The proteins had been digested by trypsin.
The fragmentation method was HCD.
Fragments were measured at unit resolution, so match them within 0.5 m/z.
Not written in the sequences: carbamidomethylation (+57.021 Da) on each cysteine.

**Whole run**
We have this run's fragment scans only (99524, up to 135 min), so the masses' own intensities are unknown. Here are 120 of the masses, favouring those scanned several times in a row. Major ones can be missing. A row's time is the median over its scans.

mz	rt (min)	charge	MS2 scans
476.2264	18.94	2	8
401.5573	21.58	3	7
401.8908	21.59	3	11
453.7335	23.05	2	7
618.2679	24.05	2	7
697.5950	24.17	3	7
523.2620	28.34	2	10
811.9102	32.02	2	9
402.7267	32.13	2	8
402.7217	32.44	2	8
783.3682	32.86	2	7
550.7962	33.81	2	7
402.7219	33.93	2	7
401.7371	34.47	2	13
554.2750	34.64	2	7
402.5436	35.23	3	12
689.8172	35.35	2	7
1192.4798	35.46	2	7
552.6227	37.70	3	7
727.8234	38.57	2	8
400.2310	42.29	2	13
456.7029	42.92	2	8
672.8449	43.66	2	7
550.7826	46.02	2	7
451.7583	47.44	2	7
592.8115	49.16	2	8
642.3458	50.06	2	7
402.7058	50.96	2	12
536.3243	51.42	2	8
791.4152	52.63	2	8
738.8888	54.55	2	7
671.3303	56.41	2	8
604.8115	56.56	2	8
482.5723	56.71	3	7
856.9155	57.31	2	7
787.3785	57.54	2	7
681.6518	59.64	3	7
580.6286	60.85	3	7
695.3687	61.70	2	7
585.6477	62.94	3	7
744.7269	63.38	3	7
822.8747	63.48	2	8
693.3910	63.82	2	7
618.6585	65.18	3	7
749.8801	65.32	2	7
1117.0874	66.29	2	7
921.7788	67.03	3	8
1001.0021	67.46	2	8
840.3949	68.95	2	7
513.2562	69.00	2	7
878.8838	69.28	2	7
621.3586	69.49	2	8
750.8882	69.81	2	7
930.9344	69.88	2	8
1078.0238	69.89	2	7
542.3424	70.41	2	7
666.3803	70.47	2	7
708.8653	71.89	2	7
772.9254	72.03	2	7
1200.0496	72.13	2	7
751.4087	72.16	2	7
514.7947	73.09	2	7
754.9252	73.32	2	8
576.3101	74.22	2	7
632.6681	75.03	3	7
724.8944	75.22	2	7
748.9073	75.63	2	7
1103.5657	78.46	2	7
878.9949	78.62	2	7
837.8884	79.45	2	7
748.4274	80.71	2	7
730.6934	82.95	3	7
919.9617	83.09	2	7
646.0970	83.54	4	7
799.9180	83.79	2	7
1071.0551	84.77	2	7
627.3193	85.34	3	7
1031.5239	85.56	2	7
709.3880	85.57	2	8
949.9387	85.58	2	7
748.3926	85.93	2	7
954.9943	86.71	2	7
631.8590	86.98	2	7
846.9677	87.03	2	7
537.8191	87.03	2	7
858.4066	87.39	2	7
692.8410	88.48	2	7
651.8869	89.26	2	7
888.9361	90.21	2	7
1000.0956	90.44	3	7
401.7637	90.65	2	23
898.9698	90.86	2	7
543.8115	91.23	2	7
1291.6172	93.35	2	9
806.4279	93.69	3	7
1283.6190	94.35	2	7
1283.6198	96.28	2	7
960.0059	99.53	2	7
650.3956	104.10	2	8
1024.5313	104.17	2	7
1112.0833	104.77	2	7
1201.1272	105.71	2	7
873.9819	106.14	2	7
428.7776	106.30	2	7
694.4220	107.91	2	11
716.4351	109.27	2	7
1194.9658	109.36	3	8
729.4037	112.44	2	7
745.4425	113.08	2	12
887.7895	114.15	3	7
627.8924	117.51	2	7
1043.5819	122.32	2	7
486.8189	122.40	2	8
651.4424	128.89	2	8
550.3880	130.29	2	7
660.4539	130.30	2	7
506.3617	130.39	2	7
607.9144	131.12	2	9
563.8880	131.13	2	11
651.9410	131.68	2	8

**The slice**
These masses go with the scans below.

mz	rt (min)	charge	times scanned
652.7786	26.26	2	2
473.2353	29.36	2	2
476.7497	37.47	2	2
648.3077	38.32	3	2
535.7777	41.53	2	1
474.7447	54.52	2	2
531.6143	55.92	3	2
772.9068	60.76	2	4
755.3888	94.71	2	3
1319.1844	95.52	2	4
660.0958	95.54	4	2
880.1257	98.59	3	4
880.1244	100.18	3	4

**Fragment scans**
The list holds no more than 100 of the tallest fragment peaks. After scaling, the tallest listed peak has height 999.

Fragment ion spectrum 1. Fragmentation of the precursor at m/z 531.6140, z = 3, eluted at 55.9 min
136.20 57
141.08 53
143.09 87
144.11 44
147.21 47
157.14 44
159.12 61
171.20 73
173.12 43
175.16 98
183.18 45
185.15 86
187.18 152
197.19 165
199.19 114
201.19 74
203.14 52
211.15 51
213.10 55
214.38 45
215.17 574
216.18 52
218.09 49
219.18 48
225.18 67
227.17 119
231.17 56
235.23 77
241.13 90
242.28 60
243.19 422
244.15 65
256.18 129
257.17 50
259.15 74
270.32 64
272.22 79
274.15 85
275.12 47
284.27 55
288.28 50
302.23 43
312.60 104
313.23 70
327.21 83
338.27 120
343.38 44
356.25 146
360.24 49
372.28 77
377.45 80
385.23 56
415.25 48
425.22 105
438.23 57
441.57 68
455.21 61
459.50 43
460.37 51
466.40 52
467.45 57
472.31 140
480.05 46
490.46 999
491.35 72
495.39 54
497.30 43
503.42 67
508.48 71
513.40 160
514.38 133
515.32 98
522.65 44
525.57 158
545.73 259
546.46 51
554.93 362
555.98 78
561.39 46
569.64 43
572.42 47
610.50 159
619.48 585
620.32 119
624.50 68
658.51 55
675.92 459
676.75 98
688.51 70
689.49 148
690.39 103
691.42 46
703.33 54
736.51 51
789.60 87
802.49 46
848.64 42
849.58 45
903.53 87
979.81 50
Annotation: 175.16 = y1 +R, 272.22 = y2 +P, 624.50 = y5 +VPR, 490.46 = y8²⁺ +PEE, 554.93 = y9²⁺ +E, 619.48 = y10²⁺ +E, 675.92 = y11²⁺ +L, 243.19 = b2 +EL, 610.50 = y10-H2O²⁺, 338.27 = b3-H2O, 215.17 = a2, 356.25 = b3 or b6²⁺
Call: ELLEEPEEVPRPR - almost certain, 99%

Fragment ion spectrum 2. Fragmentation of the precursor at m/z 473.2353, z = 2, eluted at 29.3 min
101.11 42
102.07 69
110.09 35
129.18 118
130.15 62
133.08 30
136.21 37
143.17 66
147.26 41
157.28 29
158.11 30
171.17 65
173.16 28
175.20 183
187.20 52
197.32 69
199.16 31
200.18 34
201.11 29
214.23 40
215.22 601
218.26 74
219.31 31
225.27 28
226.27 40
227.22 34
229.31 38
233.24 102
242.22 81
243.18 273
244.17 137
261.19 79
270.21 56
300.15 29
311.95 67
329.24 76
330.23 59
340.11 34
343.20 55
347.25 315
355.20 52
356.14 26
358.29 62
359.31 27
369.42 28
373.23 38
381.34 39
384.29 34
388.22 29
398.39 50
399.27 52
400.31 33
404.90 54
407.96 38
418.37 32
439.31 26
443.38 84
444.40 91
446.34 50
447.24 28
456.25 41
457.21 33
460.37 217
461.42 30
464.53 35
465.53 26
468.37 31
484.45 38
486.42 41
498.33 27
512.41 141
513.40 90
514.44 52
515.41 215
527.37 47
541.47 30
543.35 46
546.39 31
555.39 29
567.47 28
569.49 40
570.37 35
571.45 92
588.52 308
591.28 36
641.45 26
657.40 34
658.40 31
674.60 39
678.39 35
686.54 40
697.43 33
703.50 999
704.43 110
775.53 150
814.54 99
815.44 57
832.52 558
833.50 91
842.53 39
Annotation: 175.20 = y1 +R, 347.25 = y3 +GD, 460.37 = y4 +L, 588.52 = y5 +Q, 703.50 = y6 +D, 832.52 = y7 +E, 243.18 = b2 +IE, 358.29 = b3 +D, 486.42 = b4 +Q, 329.24 = y3-H2O, 443.38 = y4-NH3, 814.54 = y7-H2O, 225.27 = b2-H2O, 468.37 = b4-H2O, 215.22 = a2, 571.45 = a5 or y5-NH3, 461.42 = y4 iso1, 704.43 = y6 iso1, 833.50 = y7 iso1
Call: IEDQLGDR - almost certain, 99%

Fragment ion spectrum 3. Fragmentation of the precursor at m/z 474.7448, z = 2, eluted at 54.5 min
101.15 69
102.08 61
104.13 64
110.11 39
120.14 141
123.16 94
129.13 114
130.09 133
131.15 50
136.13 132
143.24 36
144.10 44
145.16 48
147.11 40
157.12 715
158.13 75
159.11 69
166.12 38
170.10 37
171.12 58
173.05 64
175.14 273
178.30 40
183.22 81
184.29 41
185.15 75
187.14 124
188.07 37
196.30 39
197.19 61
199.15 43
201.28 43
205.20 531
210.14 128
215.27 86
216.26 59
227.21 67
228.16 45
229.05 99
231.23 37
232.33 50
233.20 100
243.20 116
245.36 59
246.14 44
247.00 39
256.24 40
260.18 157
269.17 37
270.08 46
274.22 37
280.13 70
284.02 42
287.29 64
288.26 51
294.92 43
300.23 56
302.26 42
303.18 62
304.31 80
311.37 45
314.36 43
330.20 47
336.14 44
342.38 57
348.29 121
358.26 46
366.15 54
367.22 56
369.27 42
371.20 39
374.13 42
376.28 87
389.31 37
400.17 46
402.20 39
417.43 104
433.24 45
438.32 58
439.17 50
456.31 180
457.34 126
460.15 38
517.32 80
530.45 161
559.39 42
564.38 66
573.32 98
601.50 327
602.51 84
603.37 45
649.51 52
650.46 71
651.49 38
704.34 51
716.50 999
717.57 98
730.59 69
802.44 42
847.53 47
Annotation: 175.14 = y1 +R, 304.31 = y2 +E, 417.43 = y3 +L, 530.45 = y4 +L, 601.50 = y5 +A, 716.50 = y6 +D, 847.53 = y7 +M, 233.20 = b2 +TM, 348.29 = b3 +D, 157.12 = y1-H2O, 215.27 = b2-H2O, 330.20 = b3-H2O, 205.20 = a2, 104.13 = Imm-M, 602.51 = y5 iso1, 717.57 = y6 iso1
Call: TMDALLER - almost certain, 99%

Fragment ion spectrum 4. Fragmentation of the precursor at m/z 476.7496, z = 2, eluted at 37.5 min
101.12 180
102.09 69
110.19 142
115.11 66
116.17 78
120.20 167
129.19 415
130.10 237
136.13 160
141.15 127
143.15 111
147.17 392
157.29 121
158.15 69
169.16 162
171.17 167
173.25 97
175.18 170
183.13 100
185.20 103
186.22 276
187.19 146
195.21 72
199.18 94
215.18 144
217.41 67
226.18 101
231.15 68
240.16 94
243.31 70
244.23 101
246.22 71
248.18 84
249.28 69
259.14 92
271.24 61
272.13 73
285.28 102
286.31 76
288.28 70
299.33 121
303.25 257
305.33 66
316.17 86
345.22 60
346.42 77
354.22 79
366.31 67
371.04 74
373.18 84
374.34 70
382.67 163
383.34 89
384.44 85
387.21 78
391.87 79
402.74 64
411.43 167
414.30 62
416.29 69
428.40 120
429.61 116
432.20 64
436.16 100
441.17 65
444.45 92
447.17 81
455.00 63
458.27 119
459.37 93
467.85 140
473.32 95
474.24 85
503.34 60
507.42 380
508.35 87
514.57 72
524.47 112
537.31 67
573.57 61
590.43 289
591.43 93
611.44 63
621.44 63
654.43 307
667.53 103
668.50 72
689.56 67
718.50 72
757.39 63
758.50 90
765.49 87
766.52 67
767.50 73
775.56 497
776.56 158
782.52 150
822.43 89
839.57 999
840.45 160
Annotation: 147.17 = y1 +K, 246.22 = y2 +V, 303.25 = y3 +G, 507.42 = y5 +GF, 654.43 = y6 +M(ox), 782.52 = y7 +Q, 839.57 = y8 +G, 171.17 = b2 +IG, 299.33 = b3 +Q, 503.34 = b5 +M(ox)G, 129.19 = y1-H2O, 285.28 = y3-H2O, 765.49 = y7-NH3, 822.43 = y8-NH3, 143.15 = a2, 271.24 = a3, 467.85 = prec-H2O²⁺, 120.20 = Imm-F, 508.35 = y5 iso1, 840.45 = y8 iso1
Call: IGQM(ox)GFGVK - almost certain, 99%

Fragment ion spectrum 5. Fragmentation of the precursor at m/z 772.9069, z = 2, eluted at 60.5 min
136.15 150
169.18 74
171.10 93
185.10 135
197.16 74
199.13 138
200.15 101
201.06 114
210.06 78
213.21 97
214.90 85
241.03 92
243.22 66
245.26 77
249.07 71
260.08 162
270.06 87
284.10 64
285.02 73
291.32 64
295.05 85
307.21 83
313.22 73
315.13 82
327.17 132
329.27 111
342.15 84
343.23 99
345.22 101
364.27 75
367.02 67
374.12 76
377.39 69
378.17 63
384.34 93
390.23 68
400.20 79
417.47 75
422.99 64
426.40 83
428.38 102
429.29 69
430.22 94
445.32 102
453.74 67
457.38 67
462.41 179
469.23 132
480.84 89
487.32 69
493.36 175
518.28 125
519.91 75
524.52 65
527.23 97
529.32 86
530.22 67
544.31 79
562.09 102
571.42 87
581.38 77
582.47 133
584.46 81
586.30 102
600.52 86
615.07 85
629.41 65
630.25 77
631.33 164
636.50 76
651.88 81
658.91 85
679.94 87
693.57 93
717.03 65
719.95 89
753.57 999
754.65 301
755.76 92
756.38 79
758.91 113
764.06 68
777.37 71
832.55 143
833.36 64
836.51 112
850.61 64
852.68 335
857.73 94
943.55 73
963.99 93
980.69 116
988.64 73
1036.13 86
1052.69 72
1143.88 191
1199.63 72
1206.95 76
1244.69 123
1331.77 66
Annotation: 329.27 = y3 +GPR, 428.38 = y4 +V, 753.57 = y7 +PVE, 377.39 = y7²⁺, 852.68 = y8 +V, 980.69 = y9 +Q, 1143.88 = y10 +Y, 1244.69 = y11 +T, 1331.77 = y12 +S, 693.57 = b7, 988.64 = b10 +VPV, 197.16 = b3-NH3, 384.34 = b5-H2O, 1199.63 = b12-NH3, 764.06 = prec-H2O²⁺, 136.15 = Imm-Y, 754.65 = y7 iso1
Call: VGGSTYQVPVEVGPR - almost certain, 99%

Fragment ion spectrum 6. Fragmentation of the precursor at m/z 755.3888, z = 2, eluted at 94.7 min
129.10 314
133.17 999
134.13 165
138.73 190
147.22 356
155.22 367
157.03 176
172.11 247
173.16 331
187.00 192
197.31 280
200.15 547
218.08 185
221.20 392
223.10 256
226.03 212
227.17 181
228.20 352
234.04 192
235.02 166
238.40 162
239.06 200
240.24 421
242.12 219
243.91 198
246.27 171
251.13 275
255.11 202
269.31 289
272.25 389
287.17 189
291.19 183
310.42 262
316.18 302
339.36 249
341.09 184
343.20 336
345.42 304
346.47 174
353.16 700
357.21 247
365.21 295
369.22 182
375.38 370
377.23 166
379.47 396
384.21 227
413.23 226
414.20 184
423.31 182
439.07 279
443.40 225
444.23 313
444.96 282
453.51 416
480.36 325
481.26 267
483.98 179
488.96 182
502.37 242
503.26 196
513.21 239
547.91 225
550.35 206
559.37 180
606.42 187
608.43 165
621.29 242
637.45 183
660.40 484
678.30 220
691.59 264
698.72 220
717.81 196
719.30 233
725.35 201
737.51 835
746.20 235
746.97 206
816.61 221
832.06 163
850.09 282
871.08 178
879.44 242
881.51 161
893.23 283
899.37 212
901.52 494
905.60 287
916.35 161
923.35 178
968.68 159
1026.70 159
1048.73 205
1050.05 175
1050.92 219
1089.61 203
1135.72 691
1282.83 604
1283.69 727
Annotation: 272.25 = y2 +PR, 343.20 = y3 +A, 444.23 = y4 +T, 559.37 = y5 +D, 660.40 = y6 +T, 901.52 = y8 +QL, 1048.73 = y9 +F, 1135.72 = y10 +S, 1282.83 = y11 +F, 698.72 = y12²⁺ +L, 228.20 = b2 +NL, 375.38 = b3 +F, 737.51 = b6 +SFQ, 357.21 = b3-H2O, 200.15 = a2
Call: NLFSFQLTDTAPR - almost certain, 99%

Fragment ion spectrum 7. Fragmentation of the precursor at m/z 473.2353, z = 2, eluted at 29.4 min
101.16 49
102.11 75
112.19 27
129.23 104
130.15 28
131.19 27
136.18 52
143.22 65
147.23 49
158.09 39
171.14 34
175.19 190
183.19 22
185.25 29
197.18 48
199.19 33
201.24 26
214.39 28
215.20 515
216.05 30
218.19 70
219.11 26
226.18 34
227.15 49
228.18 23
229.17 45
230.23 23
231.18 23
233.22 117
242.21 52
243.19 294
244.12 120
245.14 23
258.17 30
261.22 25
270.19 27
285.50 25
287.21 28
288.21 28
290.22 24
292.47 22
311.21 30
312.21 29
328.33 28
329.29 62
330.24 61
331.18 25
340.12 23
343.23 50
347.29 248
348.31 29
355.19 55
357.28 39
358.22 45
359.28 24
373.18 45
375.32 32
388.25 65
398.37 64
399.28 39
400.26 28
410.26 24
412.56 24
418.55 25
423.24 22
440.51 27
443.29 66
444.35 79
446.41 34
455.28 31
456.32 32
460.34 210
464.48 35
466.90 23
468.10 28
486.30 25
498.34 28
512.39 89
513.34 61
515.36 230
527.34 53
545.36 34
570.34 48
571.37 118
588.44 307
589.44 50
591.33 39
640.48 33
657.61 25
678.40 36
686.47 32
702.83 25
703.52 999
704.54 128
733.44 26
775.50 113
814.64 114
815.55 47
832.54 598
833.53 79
Same precursor as scan 2 and at about the same time. The peaks in common include scan 2's b3, b4, y1, y3, y4, y5, y6 and y7.
Annotation: 175.19 = y1 +R, 290.22 = y2 +D, 347.29 = y3 +G, 460.34 = y4 +L, 588.44 = y5 +Q, 703.52 = y6 +D, 832.54 = y7 +E, 243.19 = b2 +IE, 358.22 = b3 +D, 486.30 = b4 +Q, 329.29 = y3-H2O, 443.29 = y4-NH3, 686.47 = y6-NH3, 215.20 = a2, 571.37 = y5-NH3 or a5, 589.44 = y5 iso1, 704.54 = y6 iso1, 833.53 = y7 iso1
Call: IEDQLGDR - almost certain, 99%

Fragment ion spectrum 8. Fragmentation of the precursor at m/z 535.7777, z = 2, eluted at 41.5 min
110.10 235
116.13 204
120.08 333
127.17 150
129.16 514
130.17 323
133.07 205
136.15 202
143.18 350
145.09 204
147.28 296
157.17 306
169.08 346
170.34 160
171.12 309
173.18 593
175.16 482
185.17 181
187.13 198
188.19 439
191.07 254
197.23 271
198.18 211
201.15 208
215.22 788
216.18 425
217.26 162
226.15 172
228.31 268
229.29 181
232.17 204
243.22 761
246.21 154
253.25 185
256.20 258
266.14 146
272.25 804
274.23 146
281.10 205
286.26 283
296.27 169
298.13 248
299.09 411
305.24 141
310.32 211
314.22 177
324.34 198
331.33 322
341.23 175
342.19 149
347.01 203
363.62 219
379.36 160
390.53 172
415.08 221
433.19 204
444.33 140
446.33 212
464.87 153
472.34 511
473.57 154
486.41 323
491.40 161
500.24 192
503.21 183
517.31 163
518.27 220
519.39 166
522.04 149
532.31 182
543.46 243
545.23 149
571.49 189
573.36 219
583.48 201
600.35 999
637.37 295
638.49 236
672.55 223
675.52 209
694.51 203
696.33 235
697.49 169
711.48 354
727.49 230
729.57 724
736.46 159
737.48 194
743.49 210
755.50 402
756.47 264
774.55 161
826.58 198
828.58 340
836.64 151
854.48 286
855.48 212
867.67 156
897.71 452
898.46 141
Annotation: 175.16 = y1 +R, 274.23 = y2 +V, 331.33 = y3 +G, 446.33 = y4 +D, 543.46 = y5 +P, 272.25 = y5²⁺, 600.35 = y6 +G, 729.57 = y7 +E, 828.58 = y8 +V, 243.22 = b2 +EL, 157.17 = y1-H2O, 324.34 = b3-H2O, 215.22 = a2, 314.22 = a3 or y3-NH3
Call: ELVEGPDGVR - almost certain, 99%

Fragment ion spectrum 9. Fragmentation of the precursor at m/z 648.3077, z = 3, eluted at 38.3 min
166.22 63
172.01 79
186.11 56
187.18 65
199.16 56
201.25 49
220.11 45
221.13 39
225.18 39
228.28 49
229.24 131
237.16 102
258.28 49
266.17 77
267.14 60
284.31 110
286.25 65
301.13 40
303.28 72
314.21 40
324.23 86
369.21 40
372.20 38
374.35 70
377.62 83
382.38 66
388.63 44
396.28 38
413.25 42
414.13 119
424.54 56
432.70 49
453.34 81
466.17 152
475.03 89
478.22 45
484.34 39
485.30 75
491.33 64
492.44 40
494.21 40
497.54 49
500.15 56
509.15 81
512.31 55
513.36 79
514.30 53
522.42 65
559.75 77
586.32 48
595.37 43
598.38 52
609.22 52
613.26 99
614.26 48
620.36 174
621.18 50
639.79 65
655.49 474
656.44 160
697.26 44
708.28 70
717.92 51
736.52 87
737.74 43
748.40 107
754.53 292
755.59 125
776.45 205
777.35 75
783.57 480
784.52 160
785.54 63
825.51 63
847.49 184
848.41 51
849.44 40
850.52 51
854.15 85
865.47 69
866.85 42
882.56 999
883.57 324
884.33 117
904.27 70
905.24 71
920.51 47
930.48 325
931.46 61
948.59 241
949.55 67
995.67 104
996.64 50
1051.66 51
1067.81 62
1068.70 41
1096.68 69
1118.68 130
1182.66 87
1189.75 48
Annotation: 284.31 = y2 +HK, 484.34 = y4 +AE, 598.38 = y5 +N, 655.49 = y6 +G, 754.53 = y7 +V, 825.51 = y8 +A, 882.56 = y9 +G, 995.67 = y10 +I, 1096.68 = y11 +T, 854.15 = y16²⁺, 237.16 = b2 +VH, 324.23 = b3 +S, 453.34 = b4 +E, 613.26 = b5 +C, 776.45 = b6 +Y, 847.49 = b7 +A, 948.59 = b8 +T, 475.03 = b8²⁺, 1118.68 = b10 +IG, 1189.75 = b11 +A, 396.28 = y3-NH3, 736.52 = y7-H2O, 930.48 = b8-H2O, 748.40 = a6, 614.26 = b5 iso1, 656.44 = y6 iso1, 755.59 = y7 iso1, 777.35 = b6 iso1, 848.41 = b7 iso1, 883.57 = y9 iso1, 931.46 = b8-H2O iso1, 949.55 = b8 iso1, 996.64 = y10 iso1
Call: VHSECYATIGAVGNAEHK - almost certain, 99%

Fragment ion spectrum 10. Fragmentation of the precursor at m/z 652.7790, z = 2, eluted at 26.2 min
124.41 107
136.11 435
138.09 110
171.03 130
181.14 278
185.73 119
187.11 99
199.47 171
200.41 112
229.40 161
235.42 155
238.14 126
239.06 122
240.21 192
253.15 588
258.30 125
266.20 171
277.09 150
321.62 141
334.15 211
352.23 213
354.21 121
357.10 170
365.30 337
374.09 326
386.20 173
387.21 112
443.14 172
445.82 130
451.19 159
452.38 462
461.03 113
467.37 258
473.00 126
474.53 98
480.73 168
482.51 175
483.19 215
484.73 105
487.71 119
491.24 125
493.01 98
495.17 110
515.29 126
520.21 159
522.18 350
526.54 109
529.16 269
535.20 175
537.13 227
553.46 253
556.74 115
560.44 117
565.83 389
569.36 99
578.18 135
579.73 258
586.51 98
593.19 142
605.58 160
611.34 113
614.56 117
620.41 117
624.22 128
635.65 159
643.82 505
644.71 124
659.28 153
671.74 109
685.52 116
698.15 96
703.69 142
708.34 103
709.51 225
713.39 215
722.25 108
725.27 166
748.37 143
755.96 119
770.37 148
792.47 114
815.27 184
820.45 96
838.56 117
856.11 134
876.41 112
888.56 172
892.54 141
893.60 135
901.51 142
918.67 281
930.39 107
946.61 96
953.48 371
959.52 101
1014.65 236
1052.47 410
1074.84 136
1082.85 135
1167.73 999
Annotation: 709.51 = y6, 838.56 = y7 +E, 953.48 = y8 +D, 1052.47 = y9 +V, 1167.73 = y10 +D, 253.15 = b2 +HD, 352.23 = b3 +V, 467.37 = b4 +D, 565.83 = b10²⁺, 334.15 = b3-H2O, 643.82 = prec-H2O²⁺
Call: HDVDEGNESFR - almost certain, 99%

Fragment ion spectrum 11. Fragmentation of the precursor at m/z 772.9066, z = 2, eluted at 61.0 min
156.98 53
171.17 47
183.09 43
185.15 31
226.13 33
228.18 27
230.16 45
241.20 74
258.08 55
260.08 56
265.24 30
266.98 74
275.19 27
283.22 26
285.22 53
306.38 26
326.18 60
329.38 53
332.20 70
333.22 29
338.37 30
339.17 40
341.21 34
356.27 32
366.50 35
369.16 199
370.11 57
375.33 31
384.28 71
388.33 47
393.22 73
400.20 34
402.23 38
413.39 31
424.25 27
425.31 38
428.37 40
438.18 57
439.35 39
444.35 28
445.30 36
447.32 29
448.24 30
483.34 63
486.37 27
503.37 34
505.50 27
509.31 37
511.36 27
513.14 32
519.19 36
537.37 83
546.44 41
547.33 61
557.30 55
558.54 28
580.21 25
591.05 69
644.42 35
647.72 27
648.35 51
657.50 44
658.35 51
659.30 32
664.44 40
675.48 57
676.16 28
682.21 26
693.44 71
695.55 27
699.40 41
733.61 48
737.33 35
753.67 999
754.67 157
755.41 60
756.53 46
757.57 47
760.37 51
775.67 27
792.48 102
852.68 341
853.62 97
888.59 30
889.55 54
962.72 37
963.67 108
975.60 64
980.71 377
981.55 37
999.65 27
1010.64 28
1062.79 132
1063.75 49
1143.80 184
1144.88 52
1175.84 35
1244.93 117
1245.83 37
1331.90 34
The same precursor as scan 5. Recurring here: that scan's y3, y4, y7, y8, y9, y10, y11 and y12.
Annotation: 329.38 = y3 +GPR, 428.37 = y4 +V, 753.67 = y7 +PVE, 852.68 = y8 +V, 980.71 = y9 +Q, 1143.80 = y10 +Y, 1244.93 = y11 +T, 1331.90 = y12 +S, 693.44 = b7, 792.48 = b8 +V, 889.55 = b9 +P, 962.72 = y9-H2O, 963.67 = y9-NH3, 283.22 = b4-H2O, 384.28 = b5-H2O, 547.33 = b6-H2O, 675.48 = b7-H2O, 537.37 = a6, 754.67 = y7 iso1, 853.62 = y8 iso1, 981.55 = y9 iso1, 1144.88 = y10 iso1
Call: VGGSTYQVPVEVGPR - almost certain, 99%

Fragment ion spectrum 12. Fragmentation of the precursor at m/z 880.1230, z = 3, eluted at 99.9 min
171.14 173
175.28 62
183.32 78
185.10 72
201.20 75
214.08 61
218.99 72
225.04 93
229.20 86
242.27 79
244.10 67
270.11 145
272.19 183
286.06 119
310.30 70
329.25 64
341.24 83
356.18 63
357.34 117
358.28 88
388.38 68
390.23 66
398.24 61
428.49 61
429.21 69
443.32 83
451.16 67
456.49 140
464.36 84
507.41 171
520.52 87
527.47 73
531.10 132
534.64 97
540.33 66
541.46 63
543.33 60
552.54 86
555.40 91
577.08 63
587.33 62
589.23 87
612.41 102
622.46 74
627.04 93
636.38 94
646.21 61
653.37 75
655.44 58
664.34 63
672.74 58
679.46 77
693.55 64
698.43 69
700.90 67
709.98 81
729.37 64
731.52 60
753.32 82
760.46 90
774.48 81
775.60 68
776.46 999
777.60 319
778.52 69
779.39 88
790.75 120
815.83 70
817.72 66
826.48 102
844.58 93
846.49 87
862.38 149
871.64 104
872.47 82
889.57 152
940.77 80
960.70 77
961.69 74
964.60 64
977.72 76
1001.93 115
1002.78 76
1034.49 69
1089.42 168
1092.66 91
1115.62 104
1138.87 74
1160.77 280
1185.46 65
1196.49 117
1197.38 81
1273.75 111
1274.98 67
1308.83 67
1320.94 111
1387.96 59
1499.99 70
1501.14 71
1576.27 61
Annotation: 175.28 = y1 +R, 507.41 = y5, 622.46 = y6 +D, 679.46 = y7 +G, 776.46 = y8 +P, 889.57 = y9 +L, 960.70 = y10 +A, 1089.42 = y11 +E, 1160.77 = y12 +A, 1273.75 = y13 +I, 1499.99 = y15 +LL, 862.38 = y17²⁺ +SH, 1185.46 = y24²⁺, 790.75 = y24³⁺, 171.14 = b2 +VA, 270.11 = b3 +V, 341.24 = b4 +A, 456.49 = b5 +D, 555.40 = b6 +V, 612.41 = b7 +G, 627.04 = b13²⁺, 242.27 = a3, 777.60 = y8 iso1, 1501.14 = y15 iso1
Call: VAVADVGTN(deam)SSHLLIAEALPGDAGGFR - more likely than not, 70%; VAVADVGTNSSHLLIAEALPGDAGGFR as its M+1 isotope - less likely, 25%

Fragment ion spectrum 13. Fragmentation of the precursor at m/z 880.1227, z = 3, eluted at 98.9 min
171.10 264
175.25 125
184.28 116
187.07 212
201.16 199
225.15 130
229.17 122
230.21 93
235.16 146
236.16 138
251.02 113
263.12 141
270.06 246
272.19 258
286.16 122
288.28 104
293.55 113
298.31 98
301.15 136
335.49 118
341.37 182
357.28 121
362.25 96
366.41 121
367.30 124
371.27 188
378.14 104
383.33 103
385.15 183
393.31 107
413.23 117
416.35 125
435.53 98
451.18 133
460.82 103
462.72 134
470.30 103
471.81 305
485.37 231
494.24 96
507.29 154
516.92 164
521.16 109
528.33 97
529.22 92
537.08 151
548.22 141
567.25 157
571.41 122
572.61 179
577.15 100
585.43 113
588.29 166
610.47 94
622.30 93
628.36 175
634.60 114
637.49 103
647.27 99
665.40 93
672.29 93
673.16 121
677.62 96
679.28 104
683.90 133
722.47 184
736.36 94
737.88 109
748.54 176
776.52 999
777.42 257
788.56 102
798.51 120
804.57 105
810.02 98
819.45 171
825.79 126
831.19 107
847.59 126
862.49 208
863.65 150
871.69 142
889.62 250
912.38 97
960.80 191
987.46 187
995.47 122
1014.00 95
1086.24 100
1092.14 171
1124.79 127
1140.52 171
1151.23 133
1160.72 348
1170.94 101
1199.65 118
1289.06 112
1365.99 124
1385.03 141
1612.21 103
Annotation: 175.25 = y1 +R, 507.29 = y5, 622.30 = y6 +D, 776.52 = y8 +PG, 889.62 = y9 +L, 1160.72 = y12 +AEA, 637.49 = y13²⁺ +I, 862.49 = y17²⁺, 1092.14 = y22²⁺, 341.37 = b4, 831.19 = b17-H2O²⁺, 777.42 = y8 iso1
Call: VAVADVGTN(deam)SSHLLIAEALPGDAGGFR - more likely than not, 80%

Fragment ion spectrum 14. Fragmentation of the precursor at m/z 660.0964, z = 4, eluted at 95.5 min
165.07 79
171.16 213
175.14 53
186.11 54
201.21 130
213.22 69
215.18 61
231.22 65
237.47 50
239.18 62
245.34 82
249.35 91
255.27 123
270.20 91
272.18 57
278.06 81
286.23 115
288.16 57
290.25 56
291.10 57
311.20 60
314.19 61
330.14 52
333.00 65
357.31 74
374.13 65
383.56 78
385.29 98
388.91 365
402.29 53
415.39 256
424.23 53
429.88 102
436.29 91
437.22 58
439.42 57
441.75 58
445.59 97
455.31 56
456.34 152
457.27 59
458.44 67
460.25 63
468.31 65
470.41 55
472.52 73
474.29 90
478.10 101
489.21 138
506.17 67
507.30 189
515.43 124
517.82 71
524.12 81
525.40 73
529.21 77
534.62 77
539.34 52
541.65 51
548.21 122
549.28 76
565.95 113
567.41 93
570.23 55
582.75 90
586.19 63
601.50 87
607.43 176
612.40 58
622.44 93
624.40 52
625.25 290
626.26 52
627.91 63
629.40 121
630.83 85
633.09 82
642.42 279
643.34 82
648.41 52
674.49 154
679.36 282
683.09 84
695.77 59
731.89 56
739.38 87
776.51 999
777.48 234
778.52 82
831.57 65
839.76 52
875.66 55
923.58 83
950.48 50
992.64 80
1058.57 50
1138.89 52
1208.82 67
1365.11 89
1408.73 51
Annotation: 175.14 = y1 +R, 436.29 = y4 +GGF, 507.30 = y5 +A, 622.44 = y6 +D, 679.36 = y7 +G, 776.51 = y8 +P, 388.91 = y8²⁺, 445.59 = y9²⁺ +L, 642.42 = y19³⁺, 171.16 = b2 +VA, 270.20 = b3 +V, 456.34 = b5 +AD, 612.40 = b7 +VG, 683.09 = b14²⁺, 739.38 = b15²⁺ +I, 457.27 = b5 iso1, 777.48 = y8 iso1
Call: VAVADVGTNSSHLLIAEALPGDAGGFR - almost certain, 99%

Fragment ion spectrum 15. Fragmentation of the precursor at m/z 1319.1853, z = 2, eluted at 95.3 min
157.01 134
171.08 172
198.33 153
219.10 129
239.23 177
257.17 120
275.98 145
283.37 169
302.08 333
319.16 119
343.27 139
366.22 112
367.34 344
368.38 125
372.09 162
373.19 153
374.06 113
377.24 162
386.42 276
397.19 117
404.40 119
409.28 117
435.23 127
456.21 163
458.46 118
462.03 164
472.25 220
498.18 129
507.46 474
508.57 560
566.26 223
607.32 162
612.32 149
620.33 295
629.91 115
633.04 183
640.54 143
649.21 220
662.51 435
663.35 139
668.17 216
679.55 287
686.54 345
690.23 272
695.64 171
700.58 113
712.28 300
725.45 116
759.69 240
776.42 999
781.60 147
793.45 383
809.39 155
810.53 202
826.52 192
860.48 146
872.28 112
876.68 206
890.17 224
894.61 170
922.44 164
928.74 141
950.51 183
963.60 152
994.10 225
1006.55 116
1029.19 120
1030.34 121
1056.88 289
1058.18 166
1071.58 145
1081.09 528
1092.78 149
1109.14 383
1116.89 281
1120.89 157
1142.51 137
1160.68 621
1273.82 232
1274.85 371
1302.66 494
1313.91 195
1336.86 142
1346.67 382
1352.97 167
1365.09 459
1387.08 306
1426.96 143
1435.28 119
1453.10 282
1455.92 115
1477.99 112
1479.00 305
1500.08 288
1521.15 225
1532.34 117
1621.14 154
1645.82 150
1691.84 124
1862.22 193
Same neutral mass as scan 14, in a different charge state and at about the same time. Shared peaks include that scan's b2, b5, b7, y5, y7 and y8.
Annotation: 507.46 = y5, 679.55 = y7 +GD, 776.42 = y8 +P, 1160.68 = y12, 1273.82 = y13 +I, 1387.08 = y14 +L, 1500.08 = y15 +L, 171.08 = b2 +VA, 456.21 = b5 +VAD, 612.32 = b7 +VG, 1365.09 = b14, 1477.99 = b15 +I, 1862.22 = b19, 662.51 = y7-NH3, 695.64 = b8-H2O, 810.53 = b9-NH3, 663.35 = y7-NH3 iso1
Call: VAVADVGTNSSHLLIAEALPGDAGGFR - highly likely, 90%

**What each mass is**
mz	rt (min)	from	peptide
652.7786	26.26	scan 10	HDVDEGNESFR
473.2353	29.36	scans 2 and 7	IEDQLGDR
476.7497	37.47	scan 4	IGQM(ox)GFGVK
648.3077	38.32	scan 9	VHSECYATIGAVGNAEHK
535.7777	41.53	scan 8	ELVEGPDGVR
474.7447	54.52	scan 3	TMDALLER
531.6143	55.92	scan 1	ELLEEPEEVPRPR
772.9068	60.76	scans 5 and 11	VGGSTYQVPVEVGPR
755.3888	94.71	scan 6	NLFSFQLTDTAPR
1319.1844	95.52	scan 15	VAVADVGTNSSHLLIAEALPGDAGGFR
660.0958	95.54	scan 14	VAVADVGTNSSHLLIAEALPGDAGGFR
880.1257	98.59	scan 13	VAVADVGTN(deam)SSHLLIAEALPGDAGGFR (uncertain)
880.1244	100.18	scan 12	VAVADVGTN(deam)SSHLLIAEALPGDAGGFR (uncertain)